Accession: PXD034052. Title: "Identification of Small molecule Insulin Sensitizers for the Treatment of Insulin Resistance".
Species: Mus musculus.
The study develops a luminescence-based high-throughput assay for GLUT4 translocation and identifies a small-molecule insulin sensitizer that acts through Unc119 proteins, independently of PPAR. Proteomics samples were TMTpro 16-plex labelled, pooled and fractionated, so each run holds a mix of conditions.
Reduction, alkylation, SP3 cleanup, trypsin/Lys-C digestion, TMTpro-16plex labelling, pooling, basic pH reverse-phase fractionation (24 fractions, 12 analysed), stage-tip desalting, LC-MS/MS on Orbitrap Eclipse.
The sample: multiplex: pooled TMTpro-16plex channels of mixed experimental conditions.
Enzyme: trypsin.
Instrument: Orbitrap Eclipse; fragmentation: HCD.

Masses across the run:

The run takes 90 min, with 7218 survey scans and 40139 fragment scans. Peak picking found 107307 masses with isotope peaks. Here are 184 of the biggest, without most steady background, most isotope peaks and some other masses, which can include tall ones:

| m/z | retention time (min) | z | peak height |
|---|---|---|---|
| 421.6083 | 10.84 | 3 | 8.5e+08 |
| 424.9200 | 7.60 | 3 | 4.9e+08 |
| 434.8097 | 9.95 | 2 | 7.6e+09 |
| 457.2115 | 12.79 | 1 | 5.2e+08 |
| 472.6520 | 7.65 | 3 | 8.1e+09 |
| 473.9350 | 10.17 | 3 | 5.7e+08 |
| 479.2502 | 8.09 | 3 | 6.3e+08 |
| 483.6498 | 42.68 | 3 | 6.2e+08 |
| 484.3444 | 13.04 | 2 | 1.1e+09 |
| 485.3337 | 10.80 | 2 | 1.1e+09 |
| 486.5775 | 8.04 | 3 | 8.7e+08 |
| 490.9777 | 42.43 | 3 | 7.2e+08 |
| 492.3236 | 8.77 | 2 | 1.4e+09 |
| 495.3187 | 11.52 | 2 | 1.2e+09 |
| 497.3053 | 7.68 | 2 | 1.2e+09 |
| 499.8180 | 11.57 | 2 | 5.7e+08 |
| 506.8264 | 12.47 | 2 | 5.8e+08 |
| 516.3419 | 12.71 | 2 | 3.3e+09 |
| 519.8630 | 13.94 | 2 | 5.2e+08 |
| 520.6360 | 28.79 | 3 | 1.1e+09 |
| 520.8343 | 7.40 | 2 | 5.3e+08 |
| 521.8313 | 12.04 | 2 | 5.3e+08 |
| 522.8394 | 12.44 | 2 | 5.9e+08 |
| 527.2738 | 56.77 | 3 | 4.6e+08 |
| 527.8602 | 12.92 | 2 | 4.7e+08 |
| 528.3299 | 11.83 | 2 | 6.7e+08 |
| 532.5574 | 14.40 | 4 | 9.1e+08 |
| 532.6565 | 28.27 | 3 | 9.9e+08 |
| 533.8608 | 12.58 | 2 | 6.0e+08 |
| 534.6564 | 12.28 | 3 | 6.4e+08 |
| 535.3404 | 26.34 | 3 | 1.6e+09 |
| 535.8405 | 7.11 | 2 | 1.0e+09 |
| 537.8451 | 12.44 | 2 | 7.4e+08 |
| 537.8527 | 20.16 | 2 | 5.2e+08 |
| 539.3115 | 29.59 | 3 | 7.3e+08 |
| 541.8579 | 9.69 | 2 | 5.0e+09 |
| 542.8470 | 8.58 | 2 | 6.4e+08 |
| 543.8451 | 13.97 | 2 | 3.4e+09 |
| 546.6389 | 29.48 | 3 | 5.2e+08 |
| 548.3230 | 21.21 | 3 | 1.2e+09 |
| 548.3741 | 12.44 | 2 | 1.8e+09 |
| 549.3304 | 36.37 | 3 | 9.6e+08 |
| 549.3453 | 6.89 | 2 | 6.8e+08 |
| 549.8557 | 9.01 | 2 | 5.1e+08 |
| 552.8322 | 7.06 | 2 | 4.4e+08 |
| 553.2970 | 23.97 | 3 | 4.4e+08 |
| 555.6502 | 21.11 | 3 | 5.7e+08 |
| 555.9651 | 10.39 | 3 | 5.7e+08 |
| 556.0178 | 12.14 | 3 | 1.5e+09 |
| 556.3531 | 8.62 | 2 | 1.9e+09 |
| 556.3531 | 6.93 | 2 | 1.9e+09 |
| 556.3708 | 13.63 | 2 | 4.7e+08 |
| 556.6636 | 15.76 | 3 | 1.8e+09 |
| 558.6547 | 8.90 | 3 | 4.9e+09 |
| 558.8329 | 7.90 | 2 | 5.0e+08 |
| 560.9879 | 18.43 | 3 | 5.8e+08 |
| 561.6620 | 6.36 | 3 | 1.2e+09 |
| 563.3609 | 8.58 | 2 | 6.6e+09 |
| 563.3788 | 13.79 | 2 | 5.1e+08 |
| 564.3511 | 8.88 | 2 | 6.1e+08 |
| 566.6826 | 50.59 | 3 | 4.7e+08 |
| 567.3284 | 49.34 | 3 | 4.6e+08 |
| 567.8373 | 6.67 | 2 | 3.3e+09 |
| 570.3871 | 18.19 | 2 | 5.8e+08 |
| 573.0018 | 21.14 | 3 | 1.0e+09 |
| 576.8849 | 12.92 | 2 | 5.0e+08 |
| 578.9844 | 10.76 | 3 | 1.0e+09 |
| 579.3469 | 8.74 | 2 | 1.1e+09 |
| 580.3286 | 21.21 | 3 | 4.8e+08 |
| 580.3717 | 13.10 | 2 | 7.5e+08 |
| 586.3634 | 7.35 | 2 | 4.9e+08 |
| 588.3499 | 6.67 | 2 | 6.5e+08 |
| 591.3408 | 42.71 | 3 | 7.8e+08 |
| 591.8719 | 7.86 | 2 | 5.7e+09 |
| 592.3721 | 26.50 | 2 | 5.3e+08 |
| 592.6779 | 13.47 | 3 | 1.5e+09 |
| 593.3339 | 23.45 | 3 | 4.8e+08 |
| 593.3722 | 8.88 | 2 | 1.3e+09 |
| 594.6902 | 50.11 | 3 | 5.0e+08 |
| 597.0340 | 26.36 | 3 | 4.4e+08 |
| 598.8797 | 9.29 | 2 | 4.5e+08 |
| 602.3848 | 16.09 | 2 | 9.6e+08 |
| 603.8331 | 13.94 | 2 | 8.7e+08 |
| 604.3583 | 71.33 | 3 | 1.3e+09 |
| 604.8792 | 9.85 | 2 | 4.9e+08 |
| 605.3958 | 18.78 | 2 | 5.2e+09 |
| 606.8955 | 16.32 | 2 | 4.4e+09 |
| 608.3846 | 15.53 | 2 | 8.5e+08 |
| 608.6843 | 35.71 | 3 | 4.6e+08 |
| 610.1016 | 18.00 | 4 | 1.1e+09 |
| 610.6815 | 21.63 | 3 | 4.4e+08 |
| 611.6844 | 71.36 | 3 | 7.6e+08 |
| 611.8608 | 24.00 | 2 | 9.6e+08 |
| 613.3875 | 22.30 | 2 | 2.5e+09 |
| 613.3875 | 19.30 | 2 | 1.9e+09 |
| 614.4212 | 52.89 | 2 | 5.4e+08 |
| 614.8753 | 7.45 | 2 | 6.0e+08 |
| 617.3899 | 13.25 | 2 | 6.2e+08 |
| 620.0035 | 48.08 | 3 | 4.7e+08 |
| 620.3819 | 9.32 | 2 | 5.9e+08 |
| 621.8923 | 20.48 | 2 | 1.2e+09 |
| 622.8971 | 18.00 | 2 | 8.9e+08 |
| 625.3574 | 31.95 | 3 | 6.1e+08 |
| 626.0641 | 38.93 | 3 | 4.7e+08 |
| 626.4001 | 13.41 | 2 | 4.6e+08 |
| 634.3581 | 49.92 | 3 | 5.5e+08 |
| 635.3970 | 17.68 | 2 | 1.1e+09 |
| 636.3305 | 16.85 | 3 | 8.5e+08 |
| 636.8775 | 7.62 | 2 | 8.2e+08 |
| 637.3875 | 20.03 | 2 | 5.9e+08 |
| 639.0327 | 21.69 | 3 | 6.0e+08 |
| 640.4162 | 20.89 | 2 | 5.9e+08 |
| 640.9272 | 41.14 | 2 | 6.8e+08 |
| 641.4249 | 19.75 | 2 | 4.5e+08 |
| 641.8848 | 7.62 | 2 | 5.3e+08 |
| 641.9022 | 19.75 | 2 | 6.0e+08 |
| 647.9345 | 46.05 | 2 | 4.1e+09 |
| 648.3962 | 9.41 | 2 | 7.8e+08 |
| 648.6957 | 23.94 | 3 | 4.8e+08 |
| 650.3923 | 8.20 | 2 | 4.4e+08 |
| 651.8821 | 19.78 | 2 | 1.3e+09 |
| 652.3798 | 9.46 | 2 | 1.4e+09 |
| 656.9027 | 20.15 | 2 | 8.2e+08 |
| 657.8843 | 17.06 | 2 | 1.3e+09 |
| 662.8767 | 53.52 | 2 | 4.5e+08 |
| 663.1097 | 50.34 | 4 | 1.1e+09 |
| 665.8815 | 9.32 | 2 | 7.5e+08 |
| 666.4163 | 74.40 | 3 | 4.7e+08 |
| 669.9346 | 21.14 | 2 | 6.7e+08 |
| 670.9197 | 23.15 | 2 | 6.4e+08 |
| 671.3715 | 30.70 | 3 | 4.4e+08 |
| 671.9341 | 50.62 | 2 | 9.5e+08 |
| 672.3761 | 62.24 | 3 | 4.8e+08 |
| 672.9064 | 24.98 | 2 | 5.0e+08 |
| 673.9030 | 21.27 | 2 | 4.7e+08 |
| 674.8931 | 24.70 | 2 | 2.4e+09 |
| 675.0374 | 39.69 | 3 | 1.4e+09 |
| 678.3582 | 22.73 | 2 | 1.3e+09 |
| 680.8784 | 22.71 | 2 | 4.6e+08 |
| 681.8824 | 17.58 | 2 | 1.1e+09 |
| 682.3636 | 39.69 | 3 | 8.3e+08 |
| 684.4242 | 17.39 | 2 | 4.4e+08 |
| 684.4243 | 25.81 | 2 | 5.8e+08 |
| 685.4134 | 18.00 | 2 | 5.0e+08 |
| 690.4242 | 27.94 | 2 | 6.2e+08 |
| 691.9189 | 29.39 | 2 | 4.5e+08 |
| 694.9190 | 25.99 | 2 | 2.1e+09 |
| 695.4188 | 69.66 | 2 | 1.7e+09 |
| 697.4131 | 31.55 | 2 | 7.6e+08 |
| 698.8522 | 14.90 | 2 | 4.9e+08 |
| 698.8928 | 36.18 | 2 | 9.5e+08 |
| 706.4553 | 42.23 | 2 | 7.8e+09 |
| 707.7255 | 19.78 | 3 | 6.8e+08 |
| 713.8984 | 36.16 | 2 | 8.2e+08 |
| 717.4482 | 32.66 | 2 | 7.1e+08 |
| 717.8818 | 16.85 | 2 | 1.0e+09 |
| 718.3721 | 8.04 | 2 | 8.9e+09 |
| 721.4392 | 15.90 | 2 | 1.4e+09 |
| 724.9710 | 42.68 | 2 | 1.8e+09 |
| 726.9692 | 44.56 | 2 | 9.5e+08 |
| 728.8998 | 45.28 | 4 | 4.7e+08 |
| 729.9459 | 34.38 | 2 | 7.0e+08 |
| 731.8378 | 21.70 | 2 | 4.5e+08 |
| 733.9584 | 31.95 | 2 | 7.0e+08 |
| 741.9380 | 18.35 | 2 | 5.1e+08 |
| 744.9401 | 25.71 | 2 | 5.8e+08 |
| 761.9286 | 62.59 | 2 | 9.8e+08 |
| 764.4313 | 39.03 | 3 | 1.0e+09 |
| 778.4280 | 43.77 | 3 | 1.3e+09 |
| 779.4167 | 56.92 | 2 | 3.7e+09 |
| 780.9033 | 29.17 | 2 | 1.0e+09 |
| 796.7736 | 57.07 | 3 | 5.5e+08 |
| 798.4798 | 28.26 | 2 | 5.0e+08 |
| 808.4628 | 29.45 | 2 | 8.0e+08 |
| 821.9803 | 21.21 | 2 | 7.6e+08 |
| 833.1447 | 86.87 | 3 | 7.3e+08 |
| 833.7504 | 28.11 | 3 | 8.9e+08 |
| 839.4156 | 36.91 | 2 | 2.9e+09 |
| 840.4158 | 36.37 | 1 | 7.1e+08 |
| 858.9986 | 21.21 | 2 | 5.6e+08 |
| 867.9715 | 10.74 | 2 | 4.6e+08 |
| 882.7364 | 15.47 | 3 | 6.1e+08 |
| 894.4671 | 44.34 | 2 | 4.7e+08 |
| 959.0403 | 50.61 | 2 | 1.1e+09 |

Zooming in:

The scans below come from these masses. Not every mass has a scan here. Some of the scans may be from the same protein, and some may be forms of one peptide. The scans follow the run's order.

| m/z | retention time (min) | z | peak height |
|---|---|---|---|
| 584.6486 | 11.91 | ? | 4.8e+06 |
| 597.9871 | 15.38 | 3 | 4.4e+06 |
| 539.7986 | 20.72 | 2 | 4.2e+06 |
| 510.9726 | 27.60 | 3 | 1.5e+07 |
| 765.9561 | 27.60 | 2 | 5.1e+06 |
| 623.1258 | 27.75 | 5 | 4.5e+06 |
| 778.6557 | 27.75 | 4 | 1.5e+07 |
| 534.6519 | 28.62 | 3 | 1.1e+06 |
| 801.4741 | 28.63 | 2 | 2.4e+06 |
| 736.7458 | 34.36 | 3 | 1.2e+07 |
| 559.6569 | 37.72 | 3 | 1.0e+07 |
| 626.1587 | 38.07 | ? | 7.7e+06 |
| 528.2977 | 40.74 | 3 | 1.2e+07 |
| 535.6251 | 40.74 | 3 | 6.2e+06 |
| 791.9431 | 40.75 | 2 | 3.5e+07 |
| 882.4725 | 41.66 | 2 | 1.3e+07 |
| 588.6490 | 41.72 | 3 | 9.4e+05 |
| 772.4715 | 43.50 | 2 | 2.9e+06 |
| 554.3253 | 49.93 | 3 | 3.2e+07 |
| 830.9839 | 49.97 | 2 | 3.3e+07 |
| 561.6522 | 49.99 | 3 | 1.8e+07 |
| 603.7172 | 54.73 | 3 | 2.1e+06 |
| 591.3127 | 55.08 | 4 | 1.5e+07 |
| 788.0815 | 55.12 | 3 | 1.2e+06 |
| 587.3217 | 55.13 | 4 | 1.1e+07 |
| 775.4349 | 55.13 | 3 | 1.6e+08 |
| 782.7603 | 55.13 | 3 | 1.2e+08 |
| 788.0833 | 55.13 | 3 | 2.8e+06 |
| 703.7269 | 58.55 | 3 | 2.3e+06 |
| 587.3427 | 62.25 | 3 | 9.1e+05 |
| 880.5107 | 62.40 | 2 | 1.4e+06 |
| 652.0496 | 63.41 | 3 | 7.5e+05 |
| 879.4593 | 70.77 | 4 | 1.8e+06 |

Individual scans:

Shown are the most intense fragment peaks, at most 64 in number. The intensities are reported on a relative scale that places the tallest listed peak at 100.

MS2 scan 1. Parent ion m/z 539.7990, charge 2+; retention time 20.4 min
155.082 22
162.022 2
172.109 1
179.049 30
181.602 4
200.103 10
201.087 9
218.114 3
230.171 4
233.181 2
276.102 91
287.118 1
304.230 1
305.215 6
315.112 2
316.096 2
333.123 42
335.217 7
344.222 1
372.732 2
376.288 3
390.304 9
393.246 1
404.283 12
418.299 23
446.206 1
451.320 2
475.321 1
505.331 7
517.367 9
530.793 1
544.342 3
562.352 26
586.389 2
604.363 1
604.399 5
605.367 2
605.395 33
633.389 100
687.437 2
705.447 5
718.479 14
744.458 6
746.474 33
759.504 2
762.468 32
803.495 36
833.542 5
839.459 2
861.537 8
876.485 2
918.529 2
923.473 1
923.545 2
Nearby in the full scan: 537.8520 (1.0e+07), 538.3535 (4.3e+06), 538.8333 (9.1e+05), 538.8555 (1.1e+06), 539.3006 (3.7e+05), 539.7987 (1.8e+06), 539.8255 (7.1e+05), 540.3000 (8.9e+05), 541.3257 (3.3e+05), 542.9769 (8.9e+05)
Ranking:
  [TMTpro]-ISGAIGPC[Carbamidomethyl], secure
Protein: Protein transport protein Sec23A (Sec23a, Q01405)
Labelled peaks: internal-GP (155.08), y1 (179.05), y2 (276.10), tag ion (305.22), y3-H2O (315.11), y3 (333.12), a1 (390.30), b1 (418.30), y4 (446.21), b2 (505.33), precursor-H2O 2+ (530.79), b3-H2O (544.34), b3 (562.35), a4 (605.40), b4 (633.39), a5 (718.48), b5 (746.47), b6 (803.50)

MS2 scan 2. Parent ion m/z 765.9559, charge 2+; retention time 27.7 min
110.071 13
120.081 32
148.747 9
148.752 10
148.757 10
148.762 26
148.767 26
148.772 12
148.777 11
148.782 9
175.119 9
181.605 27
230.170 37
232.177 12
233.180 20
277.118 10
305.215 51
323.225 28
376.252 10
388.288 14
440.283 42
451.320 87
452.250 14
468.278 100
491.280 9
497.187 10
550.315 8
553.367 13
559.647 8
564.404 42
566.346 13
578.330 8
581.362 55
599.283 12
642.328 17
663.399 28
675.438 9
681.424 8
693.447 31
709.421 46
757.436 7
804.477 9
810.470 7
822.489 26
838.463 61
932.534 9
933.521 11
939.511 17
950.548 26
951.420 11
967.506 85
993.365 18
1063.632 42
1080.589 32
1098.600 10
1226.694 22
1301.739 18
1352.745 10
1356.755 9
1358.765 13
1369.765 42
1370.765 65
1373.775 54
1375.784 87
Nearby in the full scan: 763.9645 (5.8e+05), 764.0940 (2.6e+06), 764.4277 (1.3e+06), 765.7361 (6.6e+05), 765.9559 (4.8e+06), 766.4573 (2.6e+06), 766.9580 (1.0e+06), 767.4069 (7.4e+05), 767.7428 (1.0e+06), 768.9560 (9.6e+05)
Ranking:
  [TMTpro]-YLQEELK[TMTpro], secure
Protein: Septin-11 (Septin11, Q8C1B7) (or a close relative)
Labelled peaks: tag ion (305.22), a1 (440.28), y1 (451.32), b1 (468.28), a2 (553.37), y2 (564.40), b2 (581.36), y3-H2O (675.44), a3 (681.42), y3 (693.45), b3 (709.42), precursor-NH3 2+ (757.44), y4-H2O (804.48), a4 (810.47), y4 (822.49), b4 (838.46), y5-H2O (932.53), y5-NH3 (933.52), a5 (939.51), y5 (950.55), b5 (967.51), y6 (1063.63), b6 (1080.59)

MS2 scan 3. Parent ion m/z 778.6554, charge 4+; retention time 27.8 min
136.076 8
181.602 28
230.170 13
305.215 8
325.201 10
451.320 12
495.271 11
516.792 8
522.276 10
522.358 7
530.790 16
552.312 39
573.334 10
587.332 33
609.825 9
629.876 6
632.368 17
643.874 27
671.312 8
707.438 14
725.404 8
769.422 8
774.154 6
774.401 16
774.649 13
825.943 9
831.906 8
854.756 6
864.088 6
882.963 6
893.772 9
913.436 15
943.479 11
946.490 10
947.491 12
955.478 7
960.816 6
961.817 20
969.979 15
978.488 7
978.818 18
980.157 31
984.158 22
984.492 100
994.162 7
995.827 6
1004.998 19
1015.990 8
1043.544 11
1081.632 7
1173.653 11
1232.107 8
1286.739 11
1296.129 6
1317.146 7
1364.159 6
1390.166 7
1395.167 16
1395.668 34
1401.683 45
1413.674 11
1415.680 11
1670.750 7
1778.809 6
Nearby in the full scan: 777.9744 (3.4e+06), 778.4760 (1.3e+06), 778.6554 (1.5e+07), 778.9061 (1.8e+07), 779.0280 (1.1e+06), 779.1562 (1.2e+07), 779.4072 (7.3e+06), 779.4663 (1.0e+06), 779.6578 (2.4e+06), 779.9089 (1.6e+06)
Ranking:
  [TMTpro]-TSRPENAIIYSNNEDFQVGQAK[TMTpro] with a sodium ion in place of a proton (+21.982 Da); the site is not settled, probable
Protein: Transketolase (Tkt, P40142)
Labelled peaks: Imm-Y (136.08), tag ion (305.22), b3 2+ (325.20), y1 (451.32), b6 2+ (495.27), b7-NH3 2+ (522.28), y2 (522.36), b7 2+ (530.79), b8 2+ (587.33), y8 2+ (609.83), b3-NH3 (632.37), b9 2+ (643.87), y4 (707.44), b10 2+ (725.40), precursor-H2O 4+ (774.15), precursor-NH3 4+ (774.40), precursor-NH3 4+ iso1 (774.65), b12 2+ (825.94), y12 2+ (831.91), b13 2+ (882.96), y13 2+ (913.44), b14 2+ (947.49), y14 2+ (969.98), b15 2+ (1015.99), b7-NH3 (1043.54), y7 (1081.63), b8 (1173.65), y19 2+ (1232.11), b9 (1286.74)

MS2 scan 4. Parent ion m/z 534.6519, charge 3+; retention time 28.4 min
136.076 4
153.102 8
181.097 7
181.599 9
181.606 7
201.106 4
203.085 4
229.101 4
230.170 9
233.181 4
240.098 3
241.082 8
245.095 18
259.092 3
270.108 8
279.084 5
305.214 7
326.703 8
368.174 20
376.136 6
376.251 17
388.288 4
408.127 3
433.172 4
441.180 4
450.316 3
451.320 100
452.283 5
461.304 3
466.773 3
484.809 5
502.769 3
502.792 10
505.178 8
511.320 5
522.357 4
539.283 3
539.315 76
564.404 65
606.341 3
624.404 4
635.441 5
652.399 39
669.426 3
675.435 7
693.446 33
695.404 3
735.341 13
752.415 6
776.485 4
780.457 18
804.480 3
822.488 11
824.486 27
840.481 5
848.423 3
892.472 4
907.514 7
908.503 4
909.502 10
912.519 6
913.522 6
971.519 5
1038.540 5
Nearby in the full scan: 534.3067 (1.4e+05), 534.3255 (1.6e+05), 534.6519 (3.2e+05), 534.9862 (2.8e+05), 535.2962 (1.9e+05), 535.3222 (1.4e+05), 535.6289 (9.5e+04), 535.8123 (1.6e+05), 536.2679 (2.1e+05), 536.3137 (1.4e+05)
Relative to scan 2, this peptide measures about 71.04 Da heavier. The peaks in common include scan 2's y1, y2, y3 and y4. Shifted by that mass: that scan's b1 to 539.32 (b2 here), b2 to 652.40 (b3 here), b3 to 780.46 (b4 here), b4 to 909.50 (b5 here), b5 to 1038.54 (b6 here).
Ranking:
  [TMTpro]-AYLQEELK[TMTpro], secure
Protein: Septin-11 (Septin11, Q8C1B7) (or a close relative)
Labelled peaks: Imm-Y (136.08), internal-EE-H2O (241.08), internal-EE (259.09), tag ion (305.21), b1 (376.25), y1 (451.32), y5-H2O 2+ (466.77), a2 (511.32), b2 (539.32), y2 (564.40), a3 (624.40), b3 (652.40), y3-H2O (675.44), y3 (693.45), b4 (780.46), y4-H2O (804.48), y4 (822.49), b5-NH3 (892.47), b5 (909.50), b6 (1038.54)

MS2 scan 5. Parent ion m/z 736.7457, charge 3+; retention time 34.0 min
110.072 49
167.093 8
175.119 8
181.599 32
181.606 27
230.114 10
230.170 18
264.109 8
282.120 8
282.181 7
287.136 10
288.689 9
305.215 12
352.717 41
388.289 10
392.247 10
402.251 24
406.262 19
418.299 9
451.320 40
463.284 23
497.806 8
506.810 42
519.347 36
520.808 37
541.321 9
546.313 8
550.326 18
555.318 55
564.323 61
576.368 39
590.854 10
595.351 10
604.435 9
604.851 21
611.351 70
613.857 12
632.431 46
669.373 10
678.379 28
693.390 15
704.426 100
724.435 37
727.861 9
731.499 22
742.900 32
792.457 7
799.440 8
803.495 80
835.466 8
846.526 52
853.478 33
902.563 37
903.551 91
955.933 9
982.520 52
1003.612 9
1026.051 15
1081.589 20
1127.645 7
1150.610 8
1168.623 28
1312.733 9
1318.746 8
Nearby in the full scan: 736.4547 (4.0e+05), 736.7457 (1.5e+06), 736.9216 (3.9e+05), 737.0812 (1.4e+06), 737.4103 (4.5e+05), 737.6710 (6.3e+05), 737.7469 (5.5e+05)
Ranking:
  [TMTpro]-TIIVDGHSVEELC[Carbamidomethyl]K[TMTpro], secure
Protein: Transketolase (Tkt, P40142)
Labelled peaks: Imm-H (110.07), internal-GHS-H2O (264.11), internal-GHS (282.12), tag ion (305.22), b1 (406.26), y1 (451.32), b2 (519.35), b7 2+ (520.81), b8-H2O 2+ (555.32), b8 2+ (564.32), a3 (604.44), b9-H2O 2+ (604.85), y2 (611.35), b9 2+ (613.86), b3 (632.43), b10-H2O 2+ (669.37), b10 2+ (678.38), y3 (724.44), b4 (731.50), b11 2+ (742.90), b12 2+ (799.44), y4-H2O (835.47), b5 (846.53), y4 (853.48), b6 (903.55), y5 (982.52), y6 (1081.59), b8 (1127.65), y7-H2O (1150.61), y7 (1168.62)

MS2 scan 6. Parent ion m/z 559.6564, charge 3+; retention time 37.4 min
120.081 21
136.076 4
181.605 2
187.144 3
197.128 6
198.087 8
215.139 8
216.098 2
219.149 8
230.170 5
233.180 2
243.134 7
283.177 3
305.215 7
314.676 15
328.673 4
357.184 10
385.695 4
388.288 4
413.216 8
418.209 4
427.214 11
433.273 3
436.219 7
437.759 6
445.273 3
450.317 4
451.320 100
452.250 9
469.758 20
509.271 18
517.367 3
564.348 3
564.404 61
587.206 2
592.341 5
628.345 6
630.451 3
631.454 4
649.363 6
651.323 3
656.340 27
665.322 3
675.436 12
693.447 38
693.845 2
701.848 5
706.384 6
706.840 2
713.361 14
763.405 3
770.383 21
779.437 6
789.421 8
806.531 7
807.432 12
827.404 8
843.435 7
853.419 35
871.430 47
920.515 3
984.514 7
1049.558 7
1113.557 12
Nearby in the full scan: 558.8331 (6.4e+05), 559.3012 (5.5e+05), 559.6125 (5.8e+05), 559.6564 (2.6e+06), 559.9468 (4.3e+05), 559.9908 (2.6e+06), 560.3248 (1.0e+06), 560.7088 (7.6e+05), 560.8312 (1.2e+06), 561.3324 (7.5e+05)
Ranking:
  [TMTpro]-M[Oxidation]GFGGTLEIK[TMTpro], secure
Protein: Protein transport protein Sec23A (Sec23a, Q01405)
Labelled peaks: Imm-F (120.08), internal-TL-CO (187.14), internal-TL-H2O (197.13), internal-GGT-H2O (198.09), internal-TL (215.14), internal-GGT (216.10), internal-LE (243.13), tag ion (305.22), b2-CH4SO (445.27), y1 (451.32), b1 (452.25), b2 (509.27), y2 (564.40), b3-CH4SO (592.34), a3 (628.35), b4-CH4SO (649.36), b3 (656.34), y3-H2O (675.44), y3 (693.45), b5-CH4SO (706.38), b4 (713.36), b5 (770.38), y4 (806.53), b6-CH4SO (807.43), a6 (843.44), b6-H2O (853.42), b6 (871.43), b7-CH4SO (920.52), b7 (984.51), b8-CH4SO (1049.56), b8 (1113.56)

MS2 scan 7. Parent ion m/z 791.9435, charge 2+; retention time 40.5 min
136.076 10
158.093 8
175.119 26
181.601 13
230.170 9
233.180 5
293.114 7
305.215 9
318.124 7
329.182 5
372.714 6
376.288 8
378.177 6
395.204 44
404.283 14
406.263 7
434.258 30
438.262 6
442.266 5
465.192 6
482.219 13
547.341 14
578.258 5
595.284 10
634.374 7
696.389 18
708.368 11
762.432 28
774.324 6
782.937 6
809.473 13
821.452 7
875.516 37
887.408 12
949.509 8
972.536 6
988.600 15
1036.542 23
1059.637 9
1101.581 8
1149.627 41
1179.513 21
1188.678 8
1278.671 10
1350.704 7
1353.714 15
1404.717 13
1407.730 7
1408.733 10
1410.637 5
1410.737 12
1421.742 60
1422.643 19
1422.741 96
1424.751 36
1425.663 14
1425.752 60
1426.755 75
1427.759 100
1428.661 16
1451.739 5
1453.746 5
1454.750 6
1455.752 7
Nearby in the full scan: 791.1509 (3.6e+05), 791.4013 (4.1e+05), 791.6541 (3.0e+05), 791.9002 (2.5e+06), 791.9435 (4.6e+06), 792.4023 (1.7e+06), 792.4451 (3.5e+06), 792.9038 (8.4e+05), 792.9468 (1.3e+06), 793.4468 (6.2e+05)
Ranking:
  [TMTpro]-EISQLIAEGYR, secure
Protein: DNA repair protein SWI5 homolog (Swi5, A0A0A0MQ99)
Labelled peaks: Imm-Y (136.08), y1-NH3 (158.09), y1 (175.12), tag ion (305.22), internal-ISQ (329.18), y3-NH3 (378.18), y3 (395.20), a1 (406.26), b1 (434.26), internal-ISQL (442.27), b2 (547.34), y5-NH3 (578.26), y5 (595.28), b3 (634.37), y6 (708.37), b4 (762.43), precursor-H2O 2+ (782.94), y7 (821.45), b5 (875.52), y8 (949.51), b6 (988.60), y9 (1036.54), b7 (1059.64), y10 (1149.63), b8 (1188.68)
Probably mixed in: [TMTpro]-VYEIYEFC[Carbamidomethyl]R (2+, m/z 791.90): y3 (482.22), b3 (696.39), y5 (774.32), b4 (809.47), y6 (887.41), b5 (972.54), b6 (1101.58), y8 (1179.51)

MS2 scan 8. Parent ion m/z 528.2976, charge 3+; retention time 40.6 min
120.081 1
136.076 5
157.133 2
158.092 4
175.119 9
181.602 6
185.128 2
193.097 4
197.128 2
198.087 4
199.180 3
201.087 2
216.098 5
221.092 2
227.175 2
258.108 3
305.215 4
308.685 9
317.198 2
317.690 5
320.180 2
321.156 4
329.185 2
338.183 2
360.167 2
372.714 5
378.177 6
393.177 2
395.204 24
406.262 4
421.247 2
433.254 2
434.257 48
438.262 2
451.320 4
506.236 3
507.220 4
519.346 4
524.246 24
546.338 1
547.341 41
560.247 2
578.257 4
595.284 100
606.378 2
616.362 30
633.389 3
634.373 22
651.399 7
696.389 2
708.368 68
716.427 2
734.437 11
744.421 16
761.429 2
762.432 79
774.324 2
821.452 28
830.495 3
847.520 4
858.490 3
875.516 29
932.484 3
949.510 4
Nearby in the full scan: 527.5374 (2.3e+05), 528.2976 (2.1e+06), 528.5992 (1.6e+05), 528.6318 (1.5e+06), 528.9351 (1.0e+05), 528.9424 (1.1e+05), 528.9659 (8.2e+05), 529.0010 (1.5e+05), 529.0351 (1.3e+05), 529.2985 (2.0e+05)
Same neutral mass as scan 7, at another charge and at about the same time. The peaks in common include scan 7's b4, b5, y1, y3, y5, y6, y7 and y8.
Ranking:
  [TMTpro]-EISQLIAEGYR, secure
Protein: DNA repair protein SWI5 homolog (Swi5, A0A0A0MQ99)
Labelled peaks: Imm-Y (136.08), internal-IA-CO (157.13), y1-NH3 (158.09), y1 (175.12), internal-IA (185.13), internal-GY-CO (193.10), internal-SQ-H2O (198.09), internal-LI-CO (199.18), internal-AE (201.09), internal-SQ (216.10), internal-GY (221.09), internal-LI (227.18), internal-AEG (258.11), tag ion (305.22), y2-NH3 (321.16), y2 (338.18), y3-NH3 (378.18), y3 (395.20), a1 (406.26), b1 (434.26), y4-H2O (506.24), y4-NH3 (507.22), a2 (519.35), y4 (524.25), b2 (547.34), y5-NH3 (578.26), y5 (595.28), a3 (606.38), b3-H2O (616.36), b3 (634.37), y6 (708.37), a4 (734.44), b4-H2O (744.42), b4 (762.43), y7 (821.45), a5 (847.52), b5-NH3 (858.49), b5 (875.52), y8-NH3 (932.48), y8 (949.51)

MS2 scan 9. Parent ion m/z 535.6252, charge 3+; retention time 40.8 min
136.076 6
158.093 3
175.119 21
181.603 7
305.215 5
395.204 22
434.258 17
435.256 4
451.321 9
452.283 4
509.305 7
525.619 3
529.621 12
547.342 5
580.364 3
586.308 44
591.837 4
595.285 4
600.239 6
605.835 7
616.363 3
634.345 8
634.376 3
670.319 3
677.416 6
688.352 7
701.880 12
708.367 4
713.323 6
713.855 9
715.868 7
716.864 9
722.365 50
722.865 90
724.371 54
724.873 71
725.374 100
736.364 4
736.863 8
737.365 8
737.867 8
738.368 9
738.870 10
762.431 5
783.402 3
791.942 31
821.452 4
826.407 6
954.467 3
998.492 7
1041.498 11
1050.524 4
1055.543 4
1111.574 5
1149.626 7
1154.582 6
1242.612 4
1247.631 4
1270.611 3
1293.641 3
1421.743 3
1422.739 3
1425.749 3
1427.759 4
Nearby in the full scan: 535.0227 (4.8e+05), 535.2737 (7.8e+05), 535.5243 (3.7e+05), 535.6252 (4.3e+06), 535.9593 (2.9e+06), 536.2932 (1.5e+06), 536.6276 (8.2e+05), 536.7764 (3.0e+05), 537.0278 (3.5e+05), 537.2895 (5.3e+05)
Ranking: no peptide assigned

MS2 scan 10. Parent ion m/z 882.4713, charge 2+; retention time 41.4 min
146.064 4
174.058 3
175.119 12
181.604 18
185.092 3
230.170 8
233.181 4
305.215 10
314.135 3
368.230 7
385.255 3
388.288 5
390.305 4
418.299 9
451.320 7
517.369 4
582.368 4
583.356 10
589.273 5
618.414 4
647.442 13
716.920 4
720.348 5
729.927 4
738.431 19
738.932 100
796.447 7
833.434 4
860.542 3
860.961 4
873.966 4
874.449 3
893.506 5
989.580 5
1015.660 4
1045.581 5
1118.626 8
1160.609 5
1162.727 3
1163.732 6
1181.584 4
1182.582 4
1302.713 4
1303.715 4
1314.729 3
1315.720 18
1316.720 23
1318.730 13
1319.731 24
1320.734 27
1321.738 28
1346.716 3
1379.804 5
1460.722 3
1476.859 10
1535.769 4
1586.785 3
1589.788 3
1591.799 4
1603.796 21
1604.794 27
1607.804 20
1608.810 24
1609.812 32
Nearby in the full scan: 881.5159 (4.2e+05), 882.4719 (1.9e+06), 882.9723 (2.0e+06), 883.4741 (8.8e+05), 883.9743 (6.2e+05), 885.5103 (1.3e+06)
Ranking:
  [Acetyl]-MDPSEFK[TMTpro]PTPLR, probable
Protein: DNA repair protein SWI5 homolog (Swi5, A0A0A0MQ99)
Labelled peaks: a1 (146.06), b1 (174.06), y1 (175.12), tag ion (305.22), y3-NH3 (368.23), y3 (385.26), y5 (583.36), y10 2+ (738.43), y6 (1015.66), y7 (1162.73), b7 (1181.58), b7 iso1 (1182.58)
Probably mixed in: [TMTpro]-IVTLEEEPVK[TMTpro] (2+, m/z 883.03): y1 (451.32), b2 (517.37), b3 (618.41), y3 (647.44), b5 (860.54), b6 (989.58), b7 (1118.63)

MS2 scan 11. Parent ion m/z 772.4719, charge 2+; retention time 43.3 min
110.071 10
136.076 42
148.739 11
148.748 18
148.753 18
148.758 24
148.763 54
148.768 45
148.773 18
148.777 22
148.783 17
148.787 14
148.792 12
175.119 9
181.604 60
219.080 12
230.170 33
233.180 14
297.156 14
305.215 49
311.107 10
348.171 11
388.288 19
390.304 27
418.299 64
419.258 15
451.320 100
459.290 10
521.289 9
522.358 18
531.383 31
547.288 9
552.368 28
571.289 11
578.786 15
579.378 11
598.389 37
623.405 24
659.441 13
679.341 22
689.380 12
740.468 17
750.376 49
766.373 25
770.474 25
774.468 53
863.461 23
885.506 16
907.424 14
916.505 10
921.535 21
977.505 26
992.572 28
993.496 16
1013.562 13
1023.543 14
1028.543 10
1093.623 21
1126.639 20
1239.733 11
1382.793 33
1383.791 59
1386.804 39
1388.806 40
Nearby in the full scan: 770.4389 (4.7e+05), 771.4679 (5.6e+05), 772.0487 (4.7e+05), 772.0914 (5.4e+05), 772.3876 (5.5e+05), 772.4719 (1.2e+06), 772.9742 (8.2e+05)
Ranking:
  [TMTpro]-LIQDFATK[TMTpro], secure
Protein: Isoleucine--tRNA ligase, mitochondrial (Iars2, Q8BIJ6)
Labelled peaks: tag ion (305.22), a1 (390.30), b1 (418.30), y1 (451.32), b2 (531.38), y2 (552.37), y3 (623.41), b3 (659.44), y4 (770.47), b4 (774.47), y5 (885.51), b5 (921.54), b6 (992.57), y6 (1013.56), b7 (1093.62), y7 (1126.64)

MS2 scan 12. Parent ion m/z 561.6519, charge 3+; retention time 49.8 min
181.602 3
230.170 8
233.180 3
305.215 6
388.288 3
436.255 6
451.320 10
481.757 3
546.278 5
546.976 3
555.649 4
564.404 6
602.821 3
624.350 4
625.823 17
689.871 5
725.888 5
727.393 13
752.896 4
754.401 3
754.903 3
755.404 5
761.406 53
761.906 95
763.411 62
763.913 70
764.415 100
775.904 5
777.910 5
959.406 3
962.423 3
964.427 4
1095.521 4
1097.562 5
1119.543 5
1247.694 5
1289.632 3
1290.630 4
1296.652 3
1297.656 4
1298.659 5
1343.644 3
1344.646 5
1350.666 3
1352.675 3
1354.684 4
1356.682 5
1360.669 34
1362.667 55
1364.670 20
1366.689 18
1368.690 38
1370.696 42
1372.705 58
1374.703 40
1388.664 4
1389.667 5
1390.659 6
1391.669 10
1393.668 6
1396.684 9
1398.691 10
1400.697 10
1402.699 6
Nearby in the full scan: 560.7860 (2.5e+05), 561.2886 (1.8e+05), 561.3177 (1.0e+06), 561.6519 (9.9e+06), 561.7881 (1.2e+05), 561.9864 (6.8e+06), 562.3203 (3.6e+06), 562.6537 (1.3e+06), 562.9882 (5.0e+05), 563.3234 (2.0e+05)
Ranking: unassigned

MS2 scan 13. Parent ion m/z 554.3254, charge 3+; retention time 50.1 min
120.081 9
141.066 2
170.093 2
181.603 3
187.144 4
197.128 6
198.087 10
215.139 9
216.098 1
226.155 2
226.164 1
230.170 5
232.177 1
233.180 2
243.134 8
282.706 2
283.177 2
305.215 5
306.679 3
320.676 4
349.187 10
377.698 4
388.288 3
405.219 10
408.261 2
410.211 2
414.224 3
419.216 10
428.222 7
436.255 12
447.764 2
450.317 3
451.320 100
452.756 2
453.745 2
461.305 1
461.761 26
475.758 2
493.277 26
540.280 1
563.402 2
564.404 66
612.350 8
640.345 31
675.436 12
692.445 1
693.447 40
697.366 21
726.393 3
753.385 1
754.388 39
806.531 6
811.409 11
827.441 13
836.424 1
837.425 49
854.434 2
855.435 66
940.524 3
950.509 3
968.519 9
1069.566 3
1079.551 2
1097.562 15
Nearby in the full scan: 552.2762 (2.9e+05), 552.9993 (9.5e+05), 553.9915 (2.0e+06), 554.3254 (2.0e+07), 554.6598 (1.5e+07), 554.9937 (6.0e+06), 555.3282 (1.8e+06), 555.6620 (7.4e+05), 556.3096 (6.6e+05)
Relative to scan 6, the neutral mass is about 15.99 Da lighter. The peaks in common include scan 6's y1, y2, y3 and y4. Moved by the same mass: scan 6's b1 to 436.26, b2 to 493.28, b3 to 640.35, b4 to 697.37, b5 to 754.39.
Ranking:
  [TMTpro]-MGFGGTLEIK[TMTpro], secure
Protein: Protein transport protein Sec23A (Sec23a, Q01405)
Labelled peaks: Imm-F (120.08), internal-TL-CO (187.14), internal-TL-H2O (197.13), internal-GGT-H2O (198.09), internal-TL (215.14), internal-GGT (216.10), y1 2+ (226.16), internal-LE (243.13), y2 2+ (282.71), tag ion (305.22), a1 (408.26), b1 (436.26), y1 (451.32), b2 (493.28), y2 (564.40), a3 (612.35), b3 (640.35), y3-H2O (675.44), y3 (693.45), b4 (697.37), a5 (726.39), b5 (754.39), y4 (806.53), a6 (827.44), b6-H2O (837.43), b6 (855.44), a7 (940.52), b7-H2O (950.51), b7 (968.52), a8 (1069.57), b8-H2O (1079.55), b8 (1097.56)

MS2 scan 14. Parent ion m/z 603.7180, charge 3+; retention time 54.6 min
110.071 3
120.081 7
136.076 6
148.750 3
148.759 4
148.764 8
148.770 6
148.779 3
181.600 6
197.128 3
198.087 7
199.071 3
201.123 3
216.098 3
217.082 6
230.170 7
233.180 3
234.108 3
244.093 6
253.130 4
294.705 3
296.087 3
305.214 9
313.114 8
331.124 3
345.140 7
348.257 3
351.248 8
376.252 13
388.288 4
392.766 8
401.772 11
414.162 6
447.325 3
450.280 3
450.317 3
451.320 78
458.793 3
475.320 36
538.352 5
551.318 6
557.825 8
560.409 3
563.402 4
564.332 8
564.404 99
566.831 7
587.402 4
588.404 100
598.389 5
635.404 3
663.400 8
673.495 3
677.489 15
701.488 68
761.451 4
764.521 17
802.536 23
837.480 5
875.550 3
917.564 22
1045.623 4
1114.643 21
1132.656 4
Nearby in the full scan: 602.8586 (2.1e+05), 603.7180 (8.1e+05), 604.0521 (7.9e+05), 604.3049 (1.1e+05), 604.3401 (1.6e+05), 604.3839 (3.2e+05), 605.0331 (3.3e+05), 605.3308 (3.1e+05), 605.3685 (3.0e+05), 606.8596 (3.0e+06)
Ranking:
  [TMTpro]-AVLITDQSILK[TMTpro], secure
Protein: Rab proteins geranylgeranyltransferase component A 2 (Chml, Q9QZD5)
Labelled peaks: internal-QS-H2O (198.09), internal-TD-H2O (199.07), internal-SI (201.12), internal-QS (216.10), internal-TD (217.08), internal-DQ (244.09), tag ion (305.21), internal-DQS-H2O (313.11), internal-DQS (331.12), internal-TDQ (345.14), a1 (348.26), b1 (376.25), a2 (447.33), y1 (451.32), b2 (475.32), a3 (560.41), y2 (564.40), b3 (588.40), a4 (673.50), y3 (677.49), b4 (701.49), y4 (764.52), b5 (802.54), y5-NH3 (875.55), b6 (917.56), b7 (1045.62), b8-H2O (1114.64), b8 (1132.66)

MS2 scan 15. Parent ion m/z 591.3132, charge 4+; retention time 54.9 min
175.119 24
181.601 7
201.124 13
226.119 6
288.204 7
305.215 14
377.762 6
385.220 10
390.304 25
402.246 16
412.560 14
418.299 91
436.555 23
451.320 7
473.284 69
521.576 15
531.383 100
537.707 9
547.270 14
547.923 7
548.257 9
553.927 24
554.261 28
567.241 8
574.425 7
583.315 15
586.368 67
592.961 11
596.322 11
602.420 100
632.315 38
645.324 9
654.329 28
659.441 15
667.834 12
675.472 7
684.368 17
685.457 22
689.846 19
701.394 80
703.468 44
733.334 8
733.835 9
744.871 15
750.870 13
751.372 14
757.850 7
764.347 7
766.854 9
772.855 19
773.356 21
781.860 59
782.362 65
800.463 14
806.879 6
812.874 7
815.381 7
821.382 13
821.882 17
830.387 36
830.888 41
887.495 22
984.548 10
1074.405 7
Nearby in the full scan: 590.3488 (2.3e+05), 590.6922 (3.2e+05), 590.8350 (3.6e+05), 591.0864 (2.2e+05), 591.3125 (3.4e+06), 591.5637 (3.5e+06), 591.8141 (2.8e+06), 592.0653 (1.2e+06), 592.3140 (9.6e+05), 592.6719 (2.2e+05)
Ranking:
  [TMTpro]-ILATPPQEDAPSVDIANIR with a calcium ion in place of two protons (+37.947 Da); the site is not settled, probable
Protein: Transketolase (Tkt, P40142)
Labelled peaks: y1 (175.12), internal-PQ (226.12), y2 (288.20), tag ion (305.22), y3-NH3 (385.22), a1 (390.30), y3 (402.25), b1 (418.30), y4 (473.28), b2 (531.38), a3 (574.43), y5 (586.37), b3 (602.42), a4 (675.47), y6-NH3 (684.37), b4-H2O (685.46), y6 (701.39), b4 (703.47), y13 2+ (733.33), y13 2+ iso1 (733.84), y14-H2O 2+ (772.86), y14-H2O 2+ iso1 (773.36), y14 2+ (781.86), y14 2+ iso1 (782.36), y7 (800.46), y15-H2O 2+ (821.38), y15-H2O 2+ iso1 (821.88), y15 2+ (830.39), y15 2+ iso1 (830.89), y8 (887.50), y9 (984.55)

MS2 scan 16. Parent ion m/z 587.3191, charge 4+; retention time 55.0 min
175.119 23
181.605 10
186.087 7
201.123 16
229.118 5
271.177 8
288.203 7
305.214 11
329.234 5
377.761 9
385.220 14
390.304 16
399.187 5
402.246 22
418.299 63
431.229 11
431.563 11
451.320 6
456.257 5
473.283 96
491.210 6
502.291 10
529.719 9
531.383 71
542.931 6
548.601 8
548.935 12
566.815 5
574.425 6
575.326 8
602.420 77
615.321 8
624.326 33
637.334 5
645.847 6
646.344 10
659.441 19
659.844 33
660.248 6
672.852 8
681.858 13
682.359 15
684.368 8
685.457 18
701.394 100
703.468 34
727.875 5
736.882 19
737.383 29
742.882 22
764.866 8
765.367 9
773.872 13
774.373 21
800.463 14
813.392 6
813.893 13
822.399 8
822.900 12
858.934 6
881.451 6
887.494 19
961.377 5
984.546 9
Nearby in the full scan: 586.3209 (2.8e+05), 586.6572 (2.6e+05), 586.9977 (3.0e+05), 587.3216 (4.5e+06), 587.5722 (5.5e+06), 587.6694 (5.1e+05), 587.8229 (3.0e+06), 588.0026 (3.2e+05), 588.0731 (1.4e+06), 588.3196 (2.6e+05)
Relative to scan 15, this peptide measures about 15.98 Da lighter. Recurring here: that scan's y1, y2, y3, y4, y6, y7, y8 and y9. Moved by the same mass, divided by the ion's charge: scan 15's y14 2+ to 773.87, y15 2+ to 822.40.
Ranking:
  [TMTpro]-ILATPPQEDAPSVDIANIR with a sodium ion in place of a proton (+21.982 Da) (unlocalised), probable
Protein: Transketolase (Tkt, P40142)
Labelled peaks: y1 (175.12), internal-AN (186.09), internal-DI-CO (201.12), internal-DI (229.12), y2-NH3 (271.18), y2 (288.20), tag ion (305.21), y3-NH3 (385.22), a1 (390.30), internal-PSVD (399.19), y3 (402.25), b1 (418.30), y4-NH3 (456.26), y4 (473.28), b2 (531.38), a3 (574.43), b3 (602.42), y6-NH3 (684.37), b4-H2O (685.46), y6 (701.39), b4 (703.47), y14-H2O 2+ (764.87), y14-NH3 2+ (765.37), y14 2+ (773.87), y14 2+ iso1 (774.37), y7 (800.46), y15-H2O 2+ (813.39), y15-NH3 2+ (813.89), y15 2+ (822.40), y15 2+ iso1 (822.90), y8 (887.49), y9 (984.55)

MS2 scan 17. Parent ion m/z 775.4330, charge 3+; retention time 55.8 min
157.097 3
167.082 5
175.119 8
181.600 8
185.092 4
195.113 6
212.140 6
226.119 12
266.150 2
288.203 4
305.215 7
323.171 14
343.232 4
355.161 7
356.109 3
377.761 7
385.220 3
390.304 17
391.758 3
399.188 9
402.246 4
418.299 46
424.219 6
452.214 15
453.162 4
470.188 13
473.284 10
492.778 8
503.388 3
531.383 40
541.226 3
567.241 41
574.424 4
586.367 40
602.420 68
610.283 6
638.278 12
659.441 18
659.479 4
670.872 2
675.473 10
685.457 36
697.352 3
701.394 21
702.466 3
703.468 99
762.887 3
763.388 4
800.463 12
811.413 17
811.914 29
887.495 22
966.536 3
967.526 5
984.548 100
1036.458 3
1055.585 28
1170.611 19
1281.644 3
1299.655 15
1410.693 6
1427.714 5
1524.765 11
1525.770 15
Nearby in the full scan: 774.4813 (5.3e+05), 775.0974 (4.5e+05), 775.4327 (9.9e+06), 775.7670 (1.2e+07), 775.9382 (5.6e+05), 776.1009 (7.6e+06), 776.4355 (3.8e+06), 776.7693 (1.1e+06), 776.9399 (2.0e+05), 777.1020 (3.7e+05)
Against scan 16, the neutral mass is about 21.97 Da lighter. Shared peaks include that scan's y1, y2, y3, y4, y6, y7, y8 and y9. Moved by the same mass, divided by the ion's charge: that scan's y14 2+ to 762.89, y15 2+ to 811.41.
Ranking:
  [TMTpro]-ILATPPQEDAPSVDIANIR, secure
Protein: Transketolase (Tkt, P40142)
Labelled peaks: internal-PS-CO (157.10), internal-PS-H2O (167.08), y1 (175.12), internal-PS (185.09), internal-PP (195.11), internal-PQ (226.12), y2 (288.20), tag ion (305.22), internal-PPQ (323.17), internal-PQE (355.16), y3-NH3 (385.22), a1 (390.30), internal-PSVD (399.19), y3 (402.25), b1 (418.30), internal-TPPQ (424.22), internal-PPQE (452.21), internal-PQED (470.19), y4 (473.28), y9 2+ (492.78), a2 (503.39), b2 (531.38), internal-PQEDA (541.23), internal-PPQED (567.24), a3 (574.42), y5 (586.37), b3 (602.42), internal-PPQEDA (638.28), a4 (675.47), b4-H2O (685.46), y6 (701.39), b4 (703.47), y14 2+ (762.89), y14 2+ iso1 (763.39), y7 (800.46), y15 2+ (811.41), y15 2+ iso1 (811.91), y8 (887.50), y9-H2O (966.54), y9-NH3 (967.53), y9 (984.55), y10 (1055.59), y11 (1170.61), y12-H2O (1281.64), y12 (1299.66), y13-NH3 (1410.69), y13 (1427.71), y14 (1524.77), y14 iso1 (1525.77)

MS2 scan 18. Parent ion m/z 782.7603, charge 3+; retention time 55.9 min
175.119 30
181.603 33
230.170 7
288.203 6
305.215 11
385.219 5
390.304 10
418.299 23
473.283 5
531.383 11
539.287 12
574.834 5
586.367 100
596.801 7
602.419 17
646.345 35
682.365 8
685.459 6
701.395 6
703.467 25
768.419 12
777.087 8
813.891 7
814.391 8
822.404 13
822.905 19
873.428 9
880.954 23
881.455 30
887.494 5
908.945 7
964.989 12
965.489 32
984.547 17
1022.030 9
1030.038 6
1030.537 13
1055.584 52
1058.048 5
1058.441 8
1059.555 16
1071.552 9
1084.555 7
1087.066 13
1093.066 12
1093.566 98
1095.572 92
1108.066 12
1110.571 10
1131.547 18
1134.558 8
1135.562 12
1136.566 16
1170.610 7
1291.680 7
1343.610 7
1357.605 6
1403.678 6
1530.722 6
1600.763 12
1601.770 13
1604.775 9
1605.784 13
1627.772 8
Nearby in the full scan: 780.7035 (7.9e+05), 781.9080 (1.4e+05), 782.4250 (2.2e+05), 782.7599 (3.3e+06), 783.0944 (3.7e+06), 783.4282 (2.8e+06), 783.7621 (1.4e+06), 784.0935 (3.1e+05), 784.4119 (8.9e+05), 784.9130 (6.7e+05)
Same neutral mass as scan 16, in a different charge state. The peaks in common include that scan's b4, y1, y2, y4, y6, y8, y9 and y15 2+.
Ranking:
  [TMTpro]-ILATPPQEDAPSVDIANIR + a sodium ion in place of a proton (+21.982 Da) (site open), probable
Protein: Transketolase (Tkt, P40142)
Labelled peaks: y1 (175.12), y2 (288.20), tag ion (305.22), y3-NH3 (385.22), a1 (390.30), b1 (418.30), y4 (473.28), b2 (531.38), y5 (586.37), b3 (602.42), b4-H2O (685.46), y6 (701.40), b4 (703.47), precursor-NH3 3+ (777.09), y15-NH3 2+ (813.89), y15-NH3 2+ iso1 (814.39), y15 2+ (822.40), y15 2+ iso1 (822.91), y8 (887.49), y18 2+ (964.99), y9 (984.55), y10 (1055.58), y11 (1170.61), b9 (1291.68)

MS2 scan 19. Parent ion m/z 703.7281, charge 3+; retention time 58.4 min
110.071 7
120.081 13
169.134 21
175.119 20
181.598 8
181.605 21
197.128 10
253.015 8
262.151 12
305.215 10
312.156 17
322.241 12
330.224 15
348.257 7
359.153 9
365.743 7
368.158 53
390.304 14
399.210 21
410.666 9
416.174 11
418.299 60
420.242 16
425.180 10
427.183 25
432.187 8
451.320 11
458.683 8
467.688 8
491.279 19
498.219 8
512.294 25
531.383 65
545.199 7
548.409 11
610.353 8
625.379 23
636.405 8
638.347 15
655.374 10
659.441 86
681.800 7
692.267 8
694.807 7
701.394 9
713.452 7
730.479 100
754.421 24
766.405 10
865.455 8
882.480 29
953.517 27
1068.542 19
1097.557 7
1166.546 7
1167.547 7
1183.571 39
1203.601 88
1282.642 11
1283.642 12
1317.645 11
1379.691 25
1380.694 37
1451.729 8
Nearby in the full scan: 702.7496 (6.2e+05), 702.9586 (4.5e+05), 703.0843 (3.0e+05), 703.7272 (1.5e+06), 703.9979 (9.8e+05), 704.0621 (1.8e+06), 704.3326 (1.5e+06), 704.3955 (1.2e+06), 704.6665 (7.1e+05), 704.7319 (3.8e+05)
Ranking:
  [TMTpro]-LLQAPVDDAQEILHSR, secure
Protein: Protein transport protein Sec23A (Sec23a, Q01405)
Labelled peaks: Imm-H (110.07), internal-PV-CO (169.13), y1 (175.12), internal-PV (197.13), y2 (262.15), tag ion (305.22), internal-PVD (312.16), a1 (390.30), y3 (399.21), b1 (418.30), internal-PVDD (427.18), internal-PVDDA (498.22), y4 (512.29), b2 (531.38), y5 (625.38), b3 (659.44), b4-NH3 (713.45), b4 (730.48), y6 (754.42), y7-NH3 (865.46), y7 (882.48), y8 (953.52), y9 (1068.54), y10-NH3 (1166.55), y10-NH3 iso1 (1167.55), y10 (1183.57), y11 (1282.64), y11 iso1 (1283.64), y12 (1379.69), y12 iso1 (1380.69)

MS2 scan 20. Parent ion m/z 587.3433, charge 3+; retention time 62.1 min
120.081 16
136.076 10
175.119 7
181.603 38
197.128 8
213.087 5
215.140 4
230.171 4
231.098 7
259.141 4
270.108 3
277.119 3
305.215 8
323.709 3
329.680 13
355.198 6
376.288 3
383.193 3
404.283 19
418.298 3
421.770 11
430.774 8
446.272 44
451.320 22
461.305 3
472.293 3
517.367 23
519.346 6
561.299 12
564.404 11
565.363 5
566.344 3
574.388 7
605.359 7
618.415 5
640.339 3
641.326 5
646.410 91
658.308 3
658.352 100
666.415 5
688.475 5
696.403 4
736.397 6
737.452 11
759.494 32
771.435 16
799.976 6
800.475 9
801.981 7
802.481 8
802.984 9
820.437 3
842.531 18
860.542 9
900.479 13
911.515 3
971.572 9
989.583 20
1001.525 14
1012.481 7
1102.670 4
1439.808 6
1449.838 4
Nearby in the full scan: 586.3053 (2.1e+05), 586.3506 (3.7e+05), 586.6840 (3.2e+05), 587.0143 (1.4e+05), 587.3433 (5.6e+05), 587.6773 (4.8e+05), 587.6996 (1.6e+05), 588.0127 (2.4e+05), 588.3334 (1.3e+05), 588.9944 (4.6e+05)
Ranking:
  [TMTpro]-VLEITELPDGITR, secure
Protein: R3H domain containing 1 (R3hdm1, E9Q9Q2)
Labelled peaks: y1 (175.12), internal-IT-H2O (197.13), internal-PD (213.09), internal-IT (215.14), internal-TE (231.10), y2-NH3 (259.14), internal-PDG (270.11), tag ion (305.22), y6 2+ (329.68), a1 (376.29), internal-LPDG (383.19), b1 (404.28), y4 (446.27), b2 (517.37), y5 (561.30), a3 (618.42), y6-H2O (640.34), y6-NH3 (641.33), b3 (646.41), y6 (658.35), b4 (759.49), y7 (771.44), b5-H2O (842.53), b5 (860.54), y8 (900.48), b6-H2O (971.57), b6 (989.58), y9 (1001.53), b7 (1102.67)

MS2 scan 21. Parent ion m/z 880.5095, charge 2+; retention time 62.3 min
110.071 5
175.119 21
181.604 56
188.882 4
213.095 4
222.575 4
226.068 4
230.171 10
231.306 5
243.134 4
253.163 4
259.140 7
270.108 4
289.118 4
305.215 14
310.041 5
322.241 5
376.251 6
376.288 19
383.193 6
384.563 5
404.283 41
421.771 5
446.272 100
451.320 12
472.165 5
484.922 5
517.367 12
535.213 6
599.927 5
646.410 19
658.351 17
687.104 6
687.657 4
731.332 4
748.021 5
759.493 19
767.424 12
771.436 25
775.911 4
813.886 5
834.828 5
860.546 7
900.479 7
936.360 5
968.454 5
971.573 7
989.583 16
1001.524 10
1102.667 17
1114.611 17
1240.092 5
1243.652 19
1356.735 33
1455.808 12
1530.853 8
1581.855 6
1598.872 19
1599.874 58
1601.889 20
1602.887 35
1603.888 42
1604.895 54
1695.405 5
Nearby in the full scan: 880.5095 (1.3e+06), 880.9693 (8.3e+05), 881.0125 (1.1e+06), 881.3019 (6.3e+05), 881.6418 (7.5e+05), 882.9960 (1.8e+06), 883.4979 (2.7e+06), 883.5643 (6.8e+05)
Same neutral mass as scan 20, in a different charge state and at about the same time. The peaks in common include that scan's b6, b7, y1, y4, y6, y7, y8 and y9.
Ranking:
  [TMTpro]-VLEITELPDGITR, secure
Protein: R3H domain containing 1 (R3hdm1, E9Q9Q2)
Labelled peaks: y1 (175.12), internal-LE (243.13), y2-NH3 (259.14), internal-PDG (270.11), tag ion (305.22), a1 (376.29), internal-LPDG (383.19), b1 (404.28), y4 (446.27), b2 (517.37), b3 (646.41), y6 (658.35), b4 (759.49), y7 (771.44), b5 (860.55), y8 (900.48), b6-H2O (971.57), b6 (989.58), y9 (1001.52), b7 (1102.67), y10 (1114.61), y11 (1243.65), y12 (1356.74)

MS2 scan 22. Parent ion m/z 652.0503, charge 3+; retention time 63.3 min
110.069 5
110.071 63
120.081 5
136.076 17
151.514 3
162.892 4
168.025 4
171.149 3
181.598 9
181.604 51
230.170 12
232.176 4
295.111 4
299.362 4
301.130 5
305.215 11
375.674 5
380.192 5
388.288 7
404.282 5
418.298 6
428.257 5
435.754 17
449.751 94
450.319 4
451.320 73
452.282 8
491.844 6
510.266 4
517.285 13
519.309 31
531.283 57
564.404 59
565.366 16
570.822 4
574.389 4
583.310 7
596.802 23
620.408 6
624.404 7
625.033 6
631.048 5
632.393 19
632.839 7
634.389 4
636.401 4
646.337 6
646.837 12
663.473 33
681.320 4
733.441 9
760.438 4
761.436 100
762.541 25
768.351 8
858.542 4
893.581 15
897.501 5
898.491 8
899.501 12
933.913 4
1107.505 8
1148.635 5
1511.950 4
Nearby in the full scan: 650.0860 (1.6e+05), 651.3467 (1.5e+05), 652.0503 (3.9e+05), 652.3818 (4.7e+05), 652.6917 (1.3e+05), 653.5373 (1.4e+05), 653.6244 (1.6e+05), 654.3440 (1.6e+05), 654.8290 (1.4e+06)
Ranking:
  [TMTpro]-VDLEHYMVVLK[TMTpro], secure
Protein: Protein FAM118A (Fam118a, Q91YN1)
Labelled peaks: Imm-H (110.07), Imm-Y (136.08), internal-YM (295.11), internal-HY (301.13), tag ion (305.22), internal-LEH (380.19), b1 (404.28), b5 2+ (449.75), y1 (451.32), b2 (519.31), b6 2+ (531.28), y2 (564.40), b7 2+ (596.80), b3 (632.39), b8 2+ (646.34), y3 (663.47), a4 (733.44), b4 (761.44), y4 (762.54), y5 (893.58), b5 (898.49)

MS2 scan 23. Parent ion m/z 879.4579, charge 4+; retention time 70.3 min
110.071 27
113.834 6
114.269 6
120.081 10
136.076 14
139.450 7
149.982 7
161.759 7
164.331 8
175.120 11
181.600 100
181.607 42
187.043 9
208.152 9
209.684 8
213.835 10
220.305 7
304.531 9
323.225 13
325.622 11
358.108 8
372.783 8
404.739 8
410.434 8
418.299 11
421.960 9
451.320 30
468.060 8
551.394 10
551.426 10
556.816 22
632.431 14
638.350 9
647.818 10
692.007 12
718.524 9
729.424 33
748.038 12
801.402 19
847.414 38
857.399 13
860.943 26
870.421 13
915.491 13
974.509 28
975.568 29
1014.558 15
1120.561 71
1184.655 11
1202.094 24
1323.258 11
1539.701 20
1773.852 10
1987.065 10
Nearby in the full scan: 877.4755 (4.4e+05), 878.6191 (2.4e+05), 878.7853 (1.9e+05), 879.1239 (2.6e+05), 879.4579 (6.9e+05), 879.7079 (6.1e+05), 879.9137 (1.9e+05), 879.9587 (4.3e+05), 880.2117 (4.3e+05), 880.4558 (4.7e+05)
Ranking:
  [TMTpro]-ILTVEDHYYEGGIGEAVSAAVVGEPGVTVTR and a sodium ion in place of a proton (+21.982 Da), position not fixed by the fragments, uncertain
Protein: Transketolase (Tkt, P40142), if the peptide is right
Labelled peaks: Imm-H (110.07), Imm-Y (136.08), y1 (175.12), b1 (418.30), b7 2+ (556.82), b3 (632.43), b8 2+ (638.35), y7 (729.42), y25 3+ (847.41), y18 2+ (860.94), y9 (915.49), y21 2+ (974.51), b6 (975.57), y10 (1014.56), y23 2+ (1120.56), y12 (1184.66), y24 2+ (1202.09)

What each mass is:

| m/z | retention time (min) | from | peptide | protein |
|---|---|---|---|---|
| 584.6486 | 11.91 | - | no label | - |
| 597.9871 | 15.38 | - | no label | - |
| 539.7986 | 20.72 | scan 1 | [TMTpro]-ISGAIGPC[Carbamidomethyl] | Sec23a |
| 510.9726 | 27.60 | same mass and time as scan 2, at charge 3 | [TMTpro]-YLQEELK[TMTpro] | Septin11 (or a close relative) |
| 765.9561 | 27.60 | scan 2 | [TMTpro]-YLQEELK[TMTpro] | Septin11 (or a close relative) |
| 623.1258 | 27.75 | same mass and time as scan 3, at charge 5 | [TMTpro]-TSRPENAIIYSNNEDFQVGQAK[TMTpro] with a sodium ion in place of a proton (+21.982 Da); the site is not settled | Tkt |
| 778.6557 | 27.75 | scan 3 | [TMTpro]-TSRPENAIIYSNNEDFQVGQAK[TMTpro] and a sodium ion in place of a proton (+21.982 Da), position not fixed by the fragments | Tkt |
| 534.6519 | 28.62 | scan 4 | [TMTpro]-AYLQEELK[TMTpro] | Septin11 (or a close relative) |
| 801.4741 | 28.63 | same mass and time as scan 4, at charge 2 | [TMTpro]-AYLQEELK[TMTpro] | Septin11 (or a close relative) |
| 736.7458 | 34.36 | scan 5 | [TMTpro]-TIIVDGHSVEELC[Carbamidomethyl]K[TMTpro] | Tkt |
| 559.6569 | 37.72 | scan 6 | [TMTpro]-M[Oxidation]GFGGTLEIK[TMTpro] | Sec23a |
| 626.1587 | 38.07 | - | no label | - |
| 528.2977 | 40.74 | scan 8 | [TMTpro]-EISQLIAEGYR | Swi5 |
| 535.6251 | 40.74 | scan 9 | no label | - |
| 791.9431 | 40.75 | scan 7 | [TMTpro]-EISQLIAEGYR | Swi5 |
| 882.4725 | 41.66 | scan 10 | [Acetyl]-MDPSEFK[TMTpro]PTPLR | Swi5 |
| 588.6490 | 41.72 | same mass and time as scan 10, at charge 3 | [Acetyl]-MDPSEFK[TMTpro]PTPLR | Swi5 |
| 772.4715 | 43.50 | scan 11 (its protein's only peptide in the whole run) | [TMTpro]-LIQDFATK[TMTpro] | Iars2 (rests on one peptide) |
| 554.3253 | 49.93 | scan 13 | [TMTpro]-MGFGGTLEIK[TMTpro] | Sec23a |
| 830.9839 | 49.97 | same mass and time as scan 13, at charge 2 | [TMTpro]-MGFGGTLEIK[TMTpro] | Sec23a |
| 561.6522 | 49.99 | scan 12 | no label | - |
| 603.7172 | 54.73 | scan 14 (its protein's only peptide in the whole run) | [TMTpro]-AVLITDQSILK[TMTpro] | Chml (rests on one peptide) |
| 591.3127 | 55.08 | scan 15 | [TMTpro]-ILATPPQEDAPSVDIANIR with a calcium ion in place of two protons (+37.947 Da) (unlocalised) | Tkt |
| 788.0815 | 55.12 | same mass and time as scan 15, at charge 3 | [TMTpro]-ILATPPQEDAPSVDIANIR with a calcium ion in place of two protons (+37.947 Da) (unlocalised) | Tkt |
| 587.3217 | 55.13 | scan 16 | [TMTpro]-ILATPPQEDAPSVDIANIR, carrying a sodium ion in place of a proton (+21.982 Da) at an undetermined site | Tkt |
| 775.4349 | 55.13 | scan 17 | [TMTpro]-ILATPPQEDAPSVDIANIR | Tkt |
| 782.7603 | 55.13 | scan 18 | [TMTpro]-ILATPPQEDAPSVDIANIR with a sodium ion in place of a proton (+21.982 Da); the site is not settled | Tkt |
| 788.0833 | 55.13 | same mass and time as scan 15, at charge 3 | [TMTpro]-ILATPPQEDAPSVDIANIR with a calcium ion in place of two protons (+37.947 Da); the site is not settled | Tkt |
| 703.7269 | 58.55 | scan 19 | [TMTpro]-LLQAPVDDAQEILHSR | Sec23a |
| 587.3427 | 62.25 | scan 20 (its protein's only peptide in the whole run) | [TMTpro]-VLEITELPDGITR | R3hdm1 (rests on one peptide) |
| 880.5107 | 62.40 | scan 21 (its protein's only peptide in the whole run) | [TMTpro]-VLEITELPDGITR | R3hdm1 (rests on one peptide) |
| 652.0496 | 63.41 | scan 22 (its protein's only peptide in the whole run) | [TMTpro]-VDLEHYMVVLK[TMTpro] | Fam118a (rests on one peptide) |
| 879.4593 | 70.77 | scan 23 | [TMTpro]-ILTVEDHYYEGGIGEAVSAAVVGEPGVTVTR, carrying a sodium ion in place of a proton (+21.982 Da) at an undetermined site (only a guess) | Tkt, if the peptide is right |

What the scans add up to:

- Scans 1, 6, 13 and 19: 3 peptides of Protein transport protein Sec23A (Sec23a, Q01405). These scans cover residues 400-409, 416-423 and 684-699 of its 765 residues.
- Scans 2 and 4: 2 peptides of Septin-11 (Septin11, Q8C1B7). These scans cover residues 127-134 of its 431 residues. Each could also come from a close relative.
- Scans 3, 5, 15, 16, 17 and 18: 3 peptides of Transketolase (Tkt, P40142). These scans cover residues 213-226, 284-302 and 472-493 of its 623 residues. Scan 23 may belong here too.
- Scans 7, 8 and 10: 2 peptides of DNA repair protein SWI5 homolog (Swi5, A0A0A0MQ99). These scans cover residues 1-12 and 72-82 of its 131 residues.